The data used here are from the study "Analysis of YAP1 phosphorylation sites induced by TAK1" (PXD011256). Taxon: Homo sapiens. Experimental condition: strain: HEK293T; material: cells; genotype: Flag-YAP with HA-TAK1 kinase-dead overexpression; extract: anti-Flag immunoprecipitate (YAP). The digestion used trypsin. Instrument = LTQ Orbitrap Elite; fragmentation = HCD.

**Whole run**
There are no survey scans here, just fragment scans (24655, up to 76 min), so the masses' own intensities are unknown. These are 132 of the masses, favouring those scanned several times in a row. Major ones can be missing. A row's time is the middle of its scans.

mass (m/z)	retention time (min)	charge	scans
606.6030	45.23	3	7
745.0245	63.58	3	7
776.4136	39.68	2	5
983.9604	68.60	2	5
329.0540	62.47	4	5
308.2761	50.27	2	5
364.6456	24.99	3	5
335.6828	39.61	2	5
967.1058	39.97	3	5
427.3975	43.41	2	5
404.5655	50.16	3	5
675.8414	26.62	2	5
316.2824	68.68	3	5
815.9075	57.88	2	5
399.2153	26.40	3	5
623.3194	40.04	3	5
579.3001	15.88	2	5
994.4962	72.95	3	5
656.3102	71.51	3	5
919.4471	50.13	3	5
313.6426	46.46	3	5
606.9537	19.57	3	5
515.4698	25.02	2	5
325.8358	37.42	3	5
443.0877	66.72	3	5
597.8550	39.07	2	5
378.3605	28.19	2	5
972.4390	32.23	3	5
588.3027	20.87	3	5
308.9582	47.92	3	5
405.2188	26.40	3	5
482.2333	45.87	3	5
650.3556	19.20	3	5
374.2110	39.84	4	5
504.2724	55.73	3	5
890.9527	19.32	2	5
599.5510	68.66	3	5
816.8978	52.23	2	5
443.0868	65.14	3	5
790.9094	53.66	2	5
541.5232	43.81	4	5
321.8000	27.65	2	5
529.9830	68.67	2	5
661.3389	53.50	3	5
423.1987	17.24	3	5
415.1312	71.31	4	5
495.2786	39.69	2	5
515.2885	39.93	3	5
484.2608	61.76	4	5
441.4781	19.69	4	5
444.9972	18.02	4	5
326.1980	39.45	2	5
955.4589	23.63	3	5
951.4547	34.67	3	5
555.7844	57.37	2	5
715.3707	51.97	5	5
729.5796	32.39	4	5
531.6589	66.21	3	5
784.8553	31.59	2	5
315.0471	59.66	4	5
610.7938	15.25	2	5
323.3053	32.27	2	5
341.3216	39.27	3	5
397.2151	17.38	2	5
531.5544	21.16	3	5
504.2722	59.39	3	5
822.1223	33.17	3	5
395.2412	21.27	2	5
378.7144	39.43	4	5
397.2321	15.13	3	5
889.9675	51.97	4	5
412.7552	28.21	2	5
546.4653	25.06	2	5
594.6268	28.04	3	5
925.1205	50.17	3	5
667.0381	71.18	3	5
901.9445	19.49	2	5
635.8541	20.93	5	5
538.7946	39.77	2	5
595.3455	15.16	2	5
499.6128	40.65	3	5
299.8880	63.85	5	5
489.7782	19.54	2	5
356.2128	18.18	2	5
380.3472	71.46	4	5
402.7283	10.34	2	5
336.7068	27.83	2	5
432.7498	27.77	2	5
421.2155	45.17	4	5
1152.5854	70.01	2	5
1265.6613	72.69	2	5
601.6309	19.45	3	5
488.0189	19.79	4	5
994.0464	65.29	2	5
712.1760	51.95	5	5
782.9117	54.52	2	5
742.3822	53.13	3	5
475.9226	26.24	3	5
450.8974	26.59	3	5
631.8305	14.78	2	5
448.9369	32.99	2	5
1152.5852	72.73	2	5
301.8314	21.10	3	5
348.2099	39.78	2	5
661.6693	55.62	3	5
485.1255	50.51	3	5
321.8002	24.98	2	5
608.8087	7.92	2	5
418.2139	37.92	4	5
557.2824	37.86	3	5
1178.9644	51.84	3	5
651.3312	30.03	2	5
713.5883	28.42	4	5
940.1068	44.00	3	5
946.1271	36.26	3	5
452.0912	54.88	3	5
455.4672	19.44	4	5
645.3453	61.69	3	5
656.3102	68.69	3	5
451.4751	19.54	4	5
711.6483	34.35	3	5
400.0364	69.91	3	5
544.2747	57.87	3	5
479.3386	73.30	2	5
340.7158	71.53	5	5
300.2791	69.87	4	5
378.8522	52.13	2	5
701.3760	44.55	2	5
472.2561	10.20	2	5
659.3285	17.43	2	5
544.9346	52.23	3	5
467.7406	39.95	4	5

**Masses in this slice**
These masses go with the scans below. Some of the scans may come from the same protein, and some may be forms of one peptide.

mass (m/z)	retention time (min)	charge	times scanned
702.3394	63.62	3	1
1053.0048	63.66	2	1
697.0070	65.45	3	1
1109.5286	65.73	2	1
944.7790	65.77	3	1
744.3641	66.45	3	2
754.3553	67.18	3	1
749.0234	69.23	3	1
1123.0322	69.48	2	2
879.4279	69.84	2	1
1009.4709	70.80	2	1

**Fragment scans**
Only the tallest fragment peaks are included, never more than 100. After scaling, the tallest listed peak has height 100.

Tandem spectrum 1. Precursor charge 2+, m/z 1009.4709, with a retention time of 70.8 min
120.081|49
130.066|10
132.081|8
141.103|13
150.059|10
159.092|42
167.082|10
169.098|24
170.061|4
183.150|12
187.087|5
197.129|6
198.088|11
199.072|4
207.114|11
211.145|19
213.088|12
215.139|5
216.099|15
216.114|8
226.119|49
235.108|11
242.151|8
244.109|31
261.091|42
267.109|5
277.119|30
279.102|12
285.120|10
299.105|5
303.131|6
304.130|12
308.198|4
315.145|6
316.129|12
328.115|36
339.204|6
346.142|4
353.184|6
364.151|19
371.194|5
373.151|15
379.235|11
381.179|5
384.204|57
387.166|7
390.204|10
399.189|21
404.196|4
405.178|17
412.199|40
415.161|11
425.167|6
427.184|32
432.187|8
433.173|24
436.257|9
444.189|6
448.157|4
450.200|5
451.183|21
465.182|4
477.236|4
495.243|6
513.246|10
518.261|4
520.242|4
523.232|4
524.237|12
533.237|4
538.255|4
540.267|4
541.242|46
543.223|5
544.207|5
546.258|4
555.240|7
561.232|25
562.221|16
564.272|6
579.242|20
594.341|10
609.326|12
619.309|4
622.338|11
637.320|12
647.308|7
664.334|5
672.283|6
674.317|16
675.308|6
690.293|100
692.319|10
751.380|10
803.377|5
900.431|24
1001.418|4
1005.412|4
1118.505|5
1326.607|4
Peak labels:
150.059 y1 +M
279.102 y2 +E
465.182 y3 +W
690.293 y6 +PAG
803.377 y7 +L
900.431 y8 +P
1326.607 y12
216.099 b2 +QS
303.131 b3 +S
450.200 b4 +F
579.242 b5 +E
1118.505 b10
261.091 y2-H2O
672.283 y6-H2O
198.088 b2-H2O
199.072 b2-NH3
285.120 b3-H2O
432.187 b4-H2O
433.173 b4-NH3
561.232 b5-H2O
562.221 b5-NH3
674.317 b6-H2O
1001.418 b9-H2O
226.119 internal-PAG
308.198 internal-PLP
315.145 internal-AGW
328.115 internal-PDD
339.204 internal-LPAG
346.142 internal-SFE-H2O
364.151 internal-SFE
373.151 internal-GWE
379.235 internal-PLPA
390.204 internal-FEI
412.199 internal-PAGW
427.184 internal-PDDV
436.257 internal-PLPAG
444.189 internal-AGWE
451.183 internal-SSFE
477.236 internal-SFEI
524.237 internal-PDDVP
541.242 internal-PAGWE
622.338 internal-PLPAGW
637.320 internal-PDDVPL
120.081 imm. F
159.092 imm. W
Hits:
1) QSSFEIPDDVPLPAGWEM (99%)
Source protein: Transcriptional coactivator YAP1 (YAP1, P46937)

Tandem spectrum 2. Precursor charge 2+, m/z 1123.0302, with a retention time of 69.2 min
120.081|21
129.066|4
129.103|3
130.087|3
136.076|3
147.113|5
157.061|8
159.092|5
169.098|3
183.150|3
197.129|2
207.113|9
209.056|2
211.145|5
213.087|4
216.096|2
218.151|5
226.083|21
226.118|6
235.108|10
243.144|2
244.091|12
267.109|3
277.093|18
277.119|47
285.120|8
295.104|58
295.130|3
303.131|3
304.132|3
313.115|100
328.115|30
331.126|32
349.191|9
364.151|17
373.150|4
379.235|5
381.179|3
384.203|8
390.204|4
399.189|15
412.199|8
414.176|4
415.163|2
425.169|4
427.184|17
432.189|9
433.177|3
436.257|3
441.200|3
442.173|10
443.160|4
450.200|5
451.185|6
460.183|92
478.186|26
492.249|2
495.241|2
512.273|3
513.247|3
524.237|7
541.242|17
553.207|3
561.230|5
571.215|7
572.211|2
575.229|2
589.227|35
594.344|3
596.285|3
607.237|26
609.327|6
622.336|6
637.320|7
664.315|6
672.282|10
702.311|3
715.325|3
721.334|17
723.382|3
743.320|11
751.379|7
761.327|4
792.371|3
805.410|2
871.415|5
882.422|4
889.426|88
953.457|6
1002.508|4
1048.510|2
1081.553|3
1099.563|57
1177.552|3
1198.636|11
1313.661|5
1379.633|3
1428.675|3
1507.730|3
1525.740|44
Peak labels:
147.113 y1 +K
218.151 y2 +A
349.191 y3 +M
664.315 y5 +WE
721.334 y6 +G
792.371 y7 +A
889.426 y8 +P
1002.508 y9 +L
1099.563 y10 +P
1198.636 y11 +V
1313.661 y12 +D
1428.675 y13 +D
1525.740 y14 +P
157.061 b1 +(fo)-Q
244.091 b2 +S
331.126 b3 +S
607.237 b5 +FE
129.103 y1-H2O
130.087 y1-NH3
871.415 y8-H2O
1081.553 y10-H2O
1507.730 y14-H2O
226.083 b2-H2O
313.115 b3-H2O
460.183 b4-H2O
589.227 b5-H2O
702.311 b6-H2O
129.066 a1
216.096 a2
303.131 a3
169.098 internal-PA
183.150 internal-IP-CO
197.129 internal-VP
207.113 internal-SF-CO
211.145 internal-IP
213.087 internal-PD
226.118 internal-PAG
235.108 internal-SF
277.119 internal-FE
328.115 internal-PDD
364.151 internal-SFE
373.150 internal-GWE
379.235 internal-PLPA
390.204 internal-FEI
412.199 internal-PAGW
427.184 internal-PDDV
436.257 internal-PLPAG
441.200 internal-IPDD
451.185 internal-SSFE
524.237 internal-PDDVP
541.242 internal-PAGWE
622.336 internal-PLPAGW
637.320 internal-PDDVPL
672.282 internal-PAGWEM
120.081 imm. F
159.092 imm. W
Hits:
1) (fo)-QSSFEIPDDVPLPAGWEMAK (90%)
Source protein: Transcriptional coactivator YAP1 (YAP1, P46937)

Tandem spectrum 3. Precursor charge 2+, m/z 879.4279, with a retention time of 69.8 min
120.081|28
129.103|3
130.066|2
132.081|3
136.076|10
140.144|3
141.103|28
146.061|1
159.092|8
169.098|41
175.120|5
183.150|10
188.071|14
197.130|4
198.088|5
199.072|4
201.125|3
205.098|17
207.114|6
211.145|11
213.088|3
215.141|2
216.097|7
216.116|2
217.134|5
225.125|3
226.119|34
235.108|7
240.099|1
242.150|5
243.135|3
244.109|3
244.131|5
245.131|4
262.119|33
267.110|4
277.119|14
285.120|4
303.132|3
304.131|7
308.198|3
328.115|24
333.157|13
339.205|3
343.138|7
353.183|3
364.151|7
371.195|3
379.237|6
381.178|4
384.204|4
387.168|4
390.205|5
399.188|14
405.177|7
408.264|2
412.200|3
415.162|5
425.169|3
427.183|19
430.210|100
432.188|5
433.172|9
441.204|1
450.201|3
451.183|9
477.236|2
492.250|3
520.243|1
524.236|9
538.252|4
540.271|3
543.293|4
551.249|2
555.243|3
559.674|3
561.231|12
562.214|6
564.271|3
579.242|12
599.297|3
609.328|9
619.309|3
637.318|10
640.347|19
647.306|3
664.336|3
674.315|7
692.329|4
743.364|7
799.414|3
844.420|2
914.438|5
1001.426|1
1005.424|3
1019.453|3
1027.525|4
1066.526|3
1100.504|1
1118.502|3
Compared with scan 1, this peptide measures about 260.09 Da lighter. Shared peaks include that scan's b2, b3, b4, b5 and b10. Shifted by that mass: that scan's y3 to 205.098 (y1 here), y6 to 430.210 (y4 here), y7 to 543.293 (y5 here), y8 to 640.347 (y6 here), y12 to 1066.526 (y10 here).
Peak labels:
205.098 y1 +W
262.119 y2 +G
333.157 y3 +A
430.210 y4 +P
543.293 y5 +L
640.347 y6 +P
1066.526 y10
216.097 b2 +QS
303.132 b3 +S
450.201 b4 +F
579.242 b5 +E
692.329 b6 +I
1118.502 b10
244.109 y2-H2O
412.200 y4-H2O
198.088 b2-H2O
199.072 b2-NH3
285.120 b3-H2O
432.188 b4-H2O
433.172 b4-NH3
561.231 b5-H2O
562.214 b5-NH3
674.315 b6-H2O
1001.426 b9-H2O
1100.504 b10-H2O
551.249 a5
664.336 a6
226.119 internal-PAG
308.198 internal-PLP
328.115 internal-PDD
339.205 internal-LPAG
364.151 internal-SFE
379.237 internal-PLPA
390.205 internal-FEI
427.183 internal-PDDV
451.183 internal-SSFE
477.236 internal-SFEI
524.236 internal-PDDVP
637.318 internal-PDDVPL
120.081 imm. F
159.092 imm. W
Hits:
1) QSSFEIPDDVPLPAGW (99%)
Source protein: Transcriptional coactivator YAP1 (YAP1, P46937)

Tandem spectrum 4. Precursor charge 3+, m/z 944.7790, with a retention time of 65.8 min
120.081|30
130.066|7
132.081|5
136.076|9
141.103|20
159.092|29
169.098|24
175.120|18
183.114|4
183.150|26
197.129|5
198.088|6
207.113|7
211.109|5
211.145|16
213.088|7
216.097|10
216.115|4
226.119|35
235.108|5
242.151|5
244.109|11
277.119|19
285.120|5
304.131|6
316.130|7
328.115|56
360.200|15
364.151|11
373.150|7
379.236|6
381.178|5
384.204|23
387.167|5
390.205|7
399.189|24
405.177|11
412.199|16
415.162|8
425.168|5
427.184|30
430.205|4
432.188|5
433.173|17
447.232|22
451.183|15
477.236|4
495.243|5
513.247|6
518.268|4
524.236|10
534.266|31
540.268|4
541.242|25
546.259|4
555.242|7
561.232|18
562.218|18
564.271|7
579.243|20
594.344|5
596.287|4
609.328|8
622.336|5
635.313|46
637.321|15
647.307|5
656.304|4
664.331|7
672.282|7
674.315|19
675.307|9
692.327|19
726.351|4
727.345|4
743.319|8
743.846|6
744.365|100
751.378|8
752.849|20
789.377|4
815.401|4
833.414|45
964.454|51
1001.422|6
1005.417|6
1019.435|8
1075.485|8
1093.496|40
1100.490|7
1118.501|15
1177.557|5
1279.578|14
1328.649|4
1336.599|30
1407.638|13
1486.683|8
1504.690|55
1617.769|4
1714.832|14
Peak labels: none made
Hits: none found

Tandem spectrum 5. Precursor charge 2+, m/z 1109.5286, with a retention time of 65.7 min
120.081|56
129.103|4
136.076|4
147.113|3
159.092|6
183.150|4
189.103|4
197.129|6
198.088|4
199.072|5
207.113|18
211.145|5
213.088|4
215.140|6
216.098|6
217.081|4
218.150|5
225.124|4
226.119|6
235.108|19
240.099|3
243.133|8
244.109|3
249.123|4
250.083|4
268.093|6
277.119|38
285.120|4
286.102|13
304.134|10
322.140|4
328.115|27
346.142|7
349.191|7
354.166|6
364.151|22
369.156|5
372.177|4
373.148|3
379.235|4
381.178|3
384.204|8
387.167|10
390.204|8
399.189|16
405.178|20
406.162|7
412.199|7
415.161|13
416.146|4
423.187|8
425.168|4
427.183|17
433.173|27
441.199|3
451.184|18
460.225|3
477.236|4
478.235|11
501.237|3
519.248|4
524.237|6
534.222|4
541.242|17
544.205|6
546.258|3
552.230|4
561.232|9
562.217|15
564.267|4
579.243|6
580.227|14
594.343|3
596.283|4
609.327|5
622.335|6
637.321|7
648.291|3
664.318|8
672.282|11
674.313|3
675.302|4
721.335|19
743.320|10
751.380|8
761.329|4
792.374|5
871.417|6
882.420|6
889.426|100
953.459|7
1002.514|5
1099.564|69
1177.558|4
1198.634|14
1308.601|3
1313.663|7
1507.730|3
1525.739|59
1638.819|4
Peak labels:
147.113 y1 +K
218.150 y2 +A
349.191 y3 +M
478.235 y4 +E
664.318 y5 +W
721.335 y6 +G
792.374 y7 +A
889.426 y8 +P
1002.514 y9 +L
1099.564 y10 +P
1198.634 y11 +V
1313.663 y12 +D
1525.739 y14 +PD
1638.819 y15 +I
216.098 b2 +QS
579.243 b5 +SFE
129.103 y1-H2O
460.225 y4-H2O
871.417 y8-H2O
1507.730 y14-H2O
198.088 b2-H2O
199.072 b2-NH3
285.120 b3-H2O
286.102 b3-NH3
433.173 b4-NH3
561.232 b5-H2O
562.217 b5-NH3
674.313 b6-H2O
675.302 b6-NH3
183.150 internal-IP-CO
197.129 internal-VP
207.113 internal-SF-CO
211.145 internal-IP
213.088 internal-PD
215.140 internal-EI-CO
225.124 internal-EI-H2O
226.119 internal-PAG
235.108 internal-SF
243.133 internal-EI
244.109 internal-GW
249.123 internal-FE-CO
277.119 internal-FE
322.140 internal-SSF
328.115 internal-PDD
346.142 internal-SFE-H2O
364.151 internal-SFE
379.235 internal-PLPA
390.204 internal-FEI
412.199 internal-PAGW
427.183 internal-PDDV
441.199 internal-IPDD
451.184 internal-SSFE
477.236 internal-SFEI
524.237 internal-PDDVP
541.242 internal-PAGWE
622.335 internal-PLPAGW
637.321 internal-PDDVPL
672.282 internal-PAGWEM
120.081 imm. F
159.092 imm. W
Hits:
1) QSSFEIPDDVPLPAGWEMAK with an M+1 precursor (55%)
2) Q(deam)SSFEIPDDVPLPAGWEMAK (35%)
The extra dalton could be deamidation or an isotope peak.
Source protein: Transcriptional coactivator YAP1 (YAP1, P46937)

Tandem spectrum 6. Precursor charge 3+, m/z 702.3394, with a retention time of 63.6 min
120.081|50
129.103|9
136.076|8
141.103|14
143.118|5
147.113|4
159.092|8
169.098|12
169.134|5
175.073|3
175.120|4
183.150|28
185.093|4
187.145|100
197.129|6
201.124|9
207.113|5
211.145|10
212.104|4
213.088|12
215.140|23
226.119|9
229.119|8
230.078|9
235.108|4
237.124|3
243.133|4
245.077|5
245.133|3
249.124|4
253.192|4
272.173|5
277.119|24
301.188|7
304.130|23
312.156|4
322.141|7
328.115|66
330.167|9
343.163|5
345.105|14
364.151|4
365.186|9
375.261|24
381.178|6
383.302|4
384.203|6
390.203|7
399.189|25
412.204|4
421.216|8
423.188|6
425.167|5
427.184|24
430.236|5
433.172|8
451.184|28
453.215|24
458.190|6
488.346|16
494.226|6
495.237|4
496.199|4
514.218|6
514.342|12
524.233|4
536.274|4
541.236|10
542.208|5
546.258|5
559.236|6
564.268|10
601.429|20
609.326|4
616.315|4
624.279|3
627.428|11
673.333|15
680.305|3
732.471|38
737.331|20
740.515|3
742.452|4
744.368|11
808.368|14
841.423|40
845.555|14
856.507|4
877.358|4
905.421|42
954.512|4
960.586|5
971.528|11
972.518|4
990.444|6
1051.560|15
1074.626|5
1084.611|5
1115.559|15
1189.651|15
Peak labels:
147.113 y1 +K
365.186 y3 +M(ox)A
494.226 y4 +E
680.305 y5 +W
737.331 y6 +G
808.368 y7 +A
905.421 y8 +P
453.215 y8++
1115.559 y10 +PL
175.073 b2 +SS
322.141 b3 +F
451.184 b4 +E
564.268 b5 +I
990.444 b9
129.103 y1-H2O
201.124 y2-NH3
301.188 y3-CH4SO
616.315 y5-CH4SO
673.333 y6-CH4SO
744.368 y7-CH4SO
841.423 y8-CH4SO
421.216 y8-CH4SO++
954.512 y9-CH4SO
1051.560 y10-CH4SO
304.130 b3-H2O
433.172 b4-H2O
546.258 b5-H2O
423.188 a4
536.274 a5
226.119 internal-PAG
312.156 internal-DVP
328.115 internal-PDD
364.151 internal-SFE
390.203 internal-FEI
427.184 internal-PDDV
524.233 internal-PDDVP
120.081 imm. F
159.092 imm. W
Hits:
1) SSFEIPDDVPLPAGWEM(ox)AK (99%)
Source protein: Transcriptional coactivator YAP1 (YAP1, P46937)

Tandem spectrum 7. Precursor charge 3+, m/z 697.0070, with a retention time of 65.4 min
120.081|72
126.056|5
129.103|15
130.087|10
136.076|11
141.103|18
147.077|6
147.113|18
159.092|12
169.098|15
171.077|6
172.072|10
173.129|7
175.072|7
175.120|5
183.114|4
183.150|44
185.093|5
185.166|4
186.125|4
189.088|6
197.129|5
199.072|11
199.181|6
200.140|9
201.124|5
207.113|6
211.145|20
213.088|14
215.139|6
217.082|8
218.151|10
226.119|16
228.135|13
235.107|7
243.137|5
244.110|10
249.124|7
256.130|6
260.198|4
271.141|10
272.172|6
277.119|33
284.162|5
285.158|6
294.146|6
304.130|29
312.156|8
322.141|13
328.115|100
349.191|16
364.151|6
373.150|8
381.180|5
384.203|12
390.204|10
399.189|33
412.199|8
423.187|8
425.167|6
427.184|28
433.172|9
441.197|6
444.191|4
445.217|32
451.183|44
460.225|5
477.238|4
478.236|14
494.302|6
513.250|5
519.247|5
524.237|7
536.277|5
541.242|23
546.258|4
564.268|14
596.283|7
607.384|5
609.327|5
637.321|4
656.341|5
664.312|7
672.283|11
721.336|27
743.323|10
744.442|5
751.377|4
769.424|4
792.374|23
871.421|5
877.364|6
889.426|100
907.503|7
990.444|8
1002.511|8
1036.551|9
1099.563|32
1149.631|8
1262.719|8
Compared with scan 6, this peptide measures about 16.00 Da lighter. Recurring here: that scan's b2, b3, b4, b5, b9 and y1. Moved by the same mass: that scan's y3 to 349.191, y4 to 478.236, y5 to 664.312, y6 to 721.336, y7 to 792.374.
Peak labels:
147.113 y1 +K
218.151 y2 +A
349.191 y3 +M
478.236 y4 +E
664.312 y5 +W
721.336 y6 +G
792.374 y7 +A
889.426 y8 +P
445.217 y8++
1002.511 y9 +L
1099.563 y10 +P
175.072 b2 +SS
322.141 b3 +F
451.183 b4 +E
564.268 b5 +I
990.444 b9
129.103 y1-H2O
130.087 y1-NH3
200.140 y2-H2O
201.124 y2-NH3
460.225 y4-H2O
871.421 y8-H2O
304.130 b3-H2O
433.172 b4-H2O
546.258 b5-H2O
147.077 a2
294.146 a3
423.187 a4
536.277 a5
141.103 internal-PA-CO
169.098 internal-PA
183.150 internal-IP-CO
185.093 internal-PD-CO
197.129 internal-VP
207.113 internal-SF-CO
211.145 internal-IP
213.088 internal-PD
215.139 internal-EI-CO
226.119 internal-PAG
235.107 internal-SF
243.137 internal-EI
244.110 internal-GW
249.124 internal-FE-CO
277.119 internal-FE
312.156 internal-DVP
328.115 internal-PDD
364.151 internal-SFE
373.150 internal-GWE
390.204 internal-FEI
412.199 internal-PAGW
427.184 internal-PDDV
441.197 internal-IPDD
444.191 internal-AGWE
477.238 internal-SFEI
524.237 internal-PDDVP
541.242 internal-PAGWE
637.321 internal-PDDVPL
672.283 internal-PAGWEM
120.081 imm. F
159.092 imm. W
Hits:
1) SSFEIPDDVPLPAGWEMAK (99%)
Source protein: Transcriptional coactivator YAP1 (YAP1, P46937)

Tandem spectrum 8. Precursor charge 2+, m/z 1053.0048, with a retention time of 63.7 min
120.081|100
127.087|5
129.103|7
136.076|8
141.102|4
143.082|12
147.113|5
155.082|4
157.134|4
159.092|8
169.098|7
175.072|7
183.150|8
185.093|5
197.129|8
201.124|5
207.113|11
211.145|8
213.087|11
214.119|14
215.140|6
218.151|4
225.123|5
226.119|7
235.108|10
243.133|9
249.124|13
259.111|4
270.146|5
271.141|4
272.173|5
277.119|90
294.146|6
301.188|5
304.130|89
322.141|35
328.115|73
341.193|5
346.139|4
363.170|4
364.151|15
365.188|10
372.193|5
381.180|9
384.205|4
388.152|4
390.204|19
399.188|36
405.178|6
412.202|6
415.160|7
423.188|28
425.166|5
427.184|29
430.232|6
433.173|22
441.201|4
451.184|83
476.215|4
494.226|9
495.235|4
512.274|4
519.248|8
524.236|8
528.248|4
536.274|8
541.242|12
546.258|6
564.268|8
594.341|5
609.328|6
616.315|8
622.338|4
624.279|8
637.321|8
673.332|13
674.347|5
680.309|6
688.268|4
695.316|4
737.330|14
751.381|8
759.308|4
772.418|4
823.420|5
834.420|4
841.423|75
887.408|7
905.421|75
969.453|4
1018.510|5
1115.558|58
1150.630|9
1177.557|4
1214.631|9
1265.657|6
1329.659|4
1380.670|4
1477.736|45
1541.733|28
Same neutral mass as scan 6, in a different charge state and at about the same time. Recurring here: scan 6's b5, y1, y3, y4, y5, y6, y8 and y10.
Peak labels:
147.113 y1 +K
218.151 y2 +A
365.188 y3 +M(ox)
494.226 y4 +E
680.309 y5 +W
737.330 y6 +G
905.421 y8 +PA
1018.510 y9 +L
1115.558 y10 +P
1214.631 y11 +V
1329.659 y12 +D
1541.733 y14 +PD
175.072 b2 +SS
322.141 b3 +F
451.184 b4 +E
564.268 b5 +I
129.103 y1-H2O
201.124 y2-NH3
301.188 y3-CH4SO
430.232 y4-CH4SO
476.215 y4-H2O
616.315 y5-CH4SO
673.332 y6-CH4SO
841.423 y8-CH4SO
887.408 y8-H2O
1150.630 y11-CH4SO
1265.657 y12-CH4SO
1477.736 y14-CH4SO
304.130 b3-H2O
433.173 b4-H2O
546.258 b5-H2O
294.146 a3
423.188 a4
536.274 a5
141.102 internal-PA-CO
169.098 internal-PA
183.150 internal-IP-CO
185.093 internal-PD-CO
197.129 internal-VP
207.113 internal-SF-CO
211.145 internal-IP
213.087 internal-PD
215.140 internal-EI-CO
225.123 internal-EI-H2O
226.119 internal-PAG
235.108 internal-SF
243.133 internal-EI
249.124 internal-FE-CO
259.111 internal-FE-H2O
277.119 internal-FE
328.115 internal-PDD
346.139 internal-SFE-H2O
364.151 internal-SFE
372.193 internal-FEI-H2O
390.204 internal-FEI
412.202 internal-PAGW
427.184 internal-PDDV
441.201 internal-IPDD
524.236 internal-PDDVP
541.242 internal-PAGWE
622.338 internal-PLPAGW
637.321 internal-PDDVPL
120.081 imm. F
159.092 imm. W
Hits:
1) SSFEIPDDVPLPAGWEM(ox)AK (99%)
Source protein: Transcriptional coactivator YAP1 (YAP1, P46937)

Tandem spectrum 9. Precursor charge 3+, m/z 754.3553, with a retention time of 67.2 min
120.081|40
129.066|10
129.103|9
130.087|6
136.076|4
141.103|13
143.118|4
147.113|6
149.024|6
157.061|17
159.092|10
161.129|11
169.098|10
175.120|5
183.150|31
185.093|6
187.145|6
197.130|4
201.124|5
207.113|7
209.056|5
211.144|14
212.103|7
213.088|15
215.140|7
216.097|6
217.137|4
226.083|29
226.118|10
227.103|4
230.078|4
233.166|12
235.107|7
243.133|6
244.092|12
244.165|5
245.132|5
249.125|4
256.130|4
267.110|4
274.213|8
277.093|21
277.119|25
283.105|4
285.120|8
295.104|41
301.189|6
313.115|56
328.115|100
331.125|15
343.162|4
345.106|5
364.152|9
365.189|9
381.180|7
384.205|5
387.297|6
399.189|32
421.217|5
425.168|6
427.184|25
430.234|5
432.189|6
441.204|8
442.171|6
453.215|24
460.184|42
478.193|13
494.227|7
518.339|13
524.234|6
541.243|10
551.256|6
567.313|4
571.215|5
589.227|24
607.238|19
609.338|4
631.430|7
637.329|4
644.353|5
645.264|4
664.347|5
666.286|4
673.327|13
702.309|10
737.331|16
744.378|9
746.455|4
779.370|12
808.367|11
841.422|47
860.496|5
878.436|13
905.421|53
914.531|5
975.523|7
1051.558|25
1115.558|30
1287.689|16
Compared with scan 2, this peptide measures about 16.00 Da heavier. Shared peaks include scan 2's b1, b2, b3, b5 and y1. Shifted by that mass: scan 2's y3 to 365.189, y6 to 737.331, y7 to 808.367, y8 to 905.421, y10 to 1115.558.
Peak labels:
147.113 y1 +K
365.189 y3 +M(ox)A
494.227 y4 +E
737.331 y6 +GW
808.367 y7 +A
905.421 y8 +P
453.215 y8++
1115.558 y10 +PL
673.327 y18+++
157.061 b1 +(fo)-Q
244.092 b2 +S
331.125 b3 +S
478.193 b4 +F
607.238 b5 +E
129.103 y1-H2O
130.087 y1-NH3
201.124 y2-NH3
301.189 y3-CH4SO
430.234 y4-CH4SO
841.422 y8-CH4SO
421.217 y8-CH4SO++
1051.558 y10-CH4SO
226.083 b2-H2O
313.115 b3-H2O
460.184 b4-H2O
589.227 b5-H2O
702.309 b6-H2O
129.066 a1
216.097 a2
226.118 internal-PAG
328.115 internal-PDD
364.152 internal-SFE
427.184 internal-PDDV
524.234 internal-PDDVP
541.243 internal-PAGWE
120.081 imm. F
159.092 imm. W
Hits:
1) (fo)-QSSFEIPDDVPLPAGWEM(ox)AK (90%)
Source protein: Transcriptional coactivator YAP1 (YAP1, P46937)

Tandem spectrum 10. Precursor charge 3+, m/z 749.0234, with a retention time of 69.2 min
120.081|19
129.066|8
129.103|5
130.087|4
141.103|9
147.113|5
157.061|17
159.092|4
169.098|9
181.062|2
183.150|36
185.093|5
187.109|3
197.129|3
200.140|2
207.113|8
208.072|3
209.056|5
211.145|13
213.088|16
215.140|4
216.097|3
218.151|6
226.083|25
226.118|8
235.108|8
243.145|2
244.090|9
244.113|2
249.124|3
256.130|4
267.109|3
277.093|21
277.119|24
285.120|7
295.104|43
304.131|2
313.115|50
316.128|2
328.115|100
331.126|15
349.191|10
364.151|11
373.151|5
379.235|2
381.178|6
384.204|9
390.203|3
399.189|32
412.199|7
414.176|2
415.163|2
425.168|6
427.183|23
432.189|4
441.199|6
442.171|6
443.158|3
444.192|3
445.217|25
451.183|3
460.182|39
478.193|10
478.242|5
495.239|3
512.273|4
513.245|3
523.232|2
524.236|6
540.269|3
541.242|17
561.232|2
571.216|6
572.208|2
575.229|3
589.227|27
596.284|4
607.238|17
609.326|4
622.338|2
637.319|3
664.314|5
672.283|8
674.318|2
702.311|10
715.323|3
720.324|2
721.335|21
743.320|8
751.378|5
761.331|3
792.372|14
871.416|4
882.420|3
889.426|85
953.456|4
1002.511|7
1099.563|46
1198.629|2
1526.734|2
The same neutral mass as scan 2, at another charge and at about the same time. Recurring here: scan 2's y3, y5, y6, y7, y8, y9, y10 and y11.
Peak labels:
147.113 y1 +K
218.151 y2 +A
349.191 y3 +M
664.314 y5 +WE
721.335 y6 +G
792.372 y7 +A
889.426 y8 +P
445.217 y8++
1002.511 y9 +L
1099.563 y10 +P
1198.629 y11 +V
157.061 b1 +(fo)-Q
331.126 b3 +SS
478.193 b4 +F
607.238 b5 +E
720.324 b6 +I
129.103 y1-H2O
130.087 y1-NH3
200.140 y2-H2O
871.416 y8-H2O
226.083 b2-H2O
313.115 b3-H2O
460.182 b4-H2O
589.227 b5-H2O
702.311 b6-H2O
129.066 a1
216.097 a2
141.103 internal-PA-CO
169.098 internal-PA
183.150 internal-IP-CO
185.093 internal-PD-CO
197.129 internal-VP
207.113 internal-SF-CO
211.145 internal-IP
213.088 internal-PD
226.118 internal-PAG
235.108 internal-SF
249.124 internal-FE-CO
277.119 internal-FE
316.128 internal-WE
328.115 internal-PDD
364.151 internal-SFE
373.151 internal-GWE
379.235 internal-PLPA
390.203 internal-FEI
412.199 internal-PAGW
427.183 internal-PDDV
441.199 internal-IPDD
444.192 internal-AGWE
451.183 internal-SSFE
524.236 internal-PDDVP
541.242 internal-PAGWE
622.338 internal-PLPAGW
637.319 internal-PDDVPL
672.283 internal-PAGWEM
120.081 imm. F
159.092 imm. W
Hits:
1) (fo)-QSSFEIPDDVPLPAGWEMAK (90%)
Source protein: Transcriptional coactivator YAP1 (YAP1, P46937)

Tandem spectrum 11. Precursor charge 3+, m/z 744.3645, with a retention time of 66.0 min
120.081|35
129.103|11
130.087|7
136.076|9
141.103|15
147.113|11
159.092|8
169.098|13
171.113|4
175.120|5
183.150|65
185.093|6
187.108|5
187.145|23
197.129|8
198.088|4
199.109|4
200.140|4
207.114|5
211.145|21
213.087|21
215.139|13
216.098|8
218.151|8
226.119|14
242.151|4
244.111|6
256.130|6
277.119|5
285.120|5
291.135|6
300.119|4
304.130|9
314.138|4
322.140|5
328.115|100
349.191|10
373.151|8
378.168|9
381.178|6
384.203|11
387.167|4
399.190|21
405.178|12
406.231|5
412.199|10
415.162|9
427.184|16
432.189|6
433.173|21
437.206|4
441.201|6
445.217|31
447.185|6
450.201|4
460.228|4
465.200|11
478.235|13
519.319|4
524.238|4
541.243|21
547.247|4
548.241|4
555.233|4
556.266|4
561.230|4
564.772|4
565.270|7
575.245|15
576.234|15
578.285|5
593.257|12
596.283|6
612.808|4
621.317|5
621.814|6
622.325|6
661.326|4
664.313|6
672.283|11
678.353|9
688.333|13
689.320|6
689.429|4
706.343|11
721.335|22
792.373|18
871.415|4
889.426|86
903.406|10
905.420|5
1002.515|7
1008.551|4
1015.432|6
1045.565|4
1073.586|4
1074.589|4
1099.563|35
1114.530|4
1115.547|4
Against scan 2, this peptide measures about 13.97 Da lighter. Recurring here: scan 2's y2, y3, y5, y6, y7, y8, y9 and y10. Shifted by that mass: scan 2's b5 to 593.257.
Peak labels:
147.113 y1 +K
218.151 y2 +A
349.191 y3 +M
478.235 y4 +E
664.313 y5 +W
721.335 y6 +G
792.373 y7 +A
889.426 y8 +P
445.217 y8++
1002.515 y9 +L
1099.563 y10 +P
216.098 b2 +QS
450.201 b4 +SF
593.257 b5 +E(me)
706.343 b6 +I
129.103 y1-H2O
130.087 y1-NH3
200.140 y2-H2O
460.228 y4-H2O
871.415 y8-H2O
198.088 b2-H2O
285.120 b3-H2O
432.189 b4-H2O
433.173 b4-NH3
575.245 b5-H2O
576.234 b5-NH3
688.333 b6-H2O
689.320 b6-NH3
1015.432 b9-H2O
226.119 internal-PAG
304.130 internal-SSF-H2O
322.140 internal-SSF
328.115 internal-PDD
373.151 internal-GWE
378.168 internal-SFE(me)
412.199 internal-PAGW
427.184 internal-PDDV
441.201 internal-IPDD
465.200 internal-SSFE(me)
524.238 internal-PDDVP
541.243 internal-PAGWE
672.283 internal-PAGWEM
120.081 imm. F
159.092 imm. W
Hits:
1) QSSFE(me)IPDDVPLPAGWEMAK (90%)
Source protein: Transcriptional coactivator YAP1 (YAP1, P46937)

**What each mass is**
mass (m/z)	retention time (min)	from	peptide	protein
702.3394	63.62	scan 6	SSFEIPDDVPLPAGWEM(ox)AK	YAP1
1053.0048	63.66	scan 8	SSFEIPDDVPLPAGWEM(ox)AK	YAP1
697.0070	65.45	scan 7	SSFEIPDDVPLPAGWEMAK	YAP1
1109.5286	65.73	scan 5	QSSFEIPDDVPLPAGWEMAK with an M+1 precursor (uncertain)	YAP1
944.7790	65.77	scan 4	no label	-
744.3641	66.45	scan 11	QSSFE(me)IPDDVPLPAGWEMAK	YAP1
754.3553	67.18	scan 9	(fo)-QSSFEIPDDVPLPAGWEM(ox)AK	YAP1
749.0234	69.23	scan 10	(fo)-QSSFEIPDDVPLPAGWEMAK	YAP1
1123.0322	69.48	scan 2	(fo)-QSSFEIPDDVPLPAGWEMAK	YAP1
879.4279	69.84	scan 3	QSSFEIPDDVPLPAGW	YAP1
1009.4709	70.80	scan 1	QSSFEIPDDVPLPAGWEM	YAP1

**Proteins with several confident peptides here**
- Scans 1, 2, 3, 5, 6, 7, 8, 9, 10 and 11: 4 peptides of Transcriptional coactivator YAP1 (YAP1, P46937). These scans cover residues 162-181 of its 504 residues.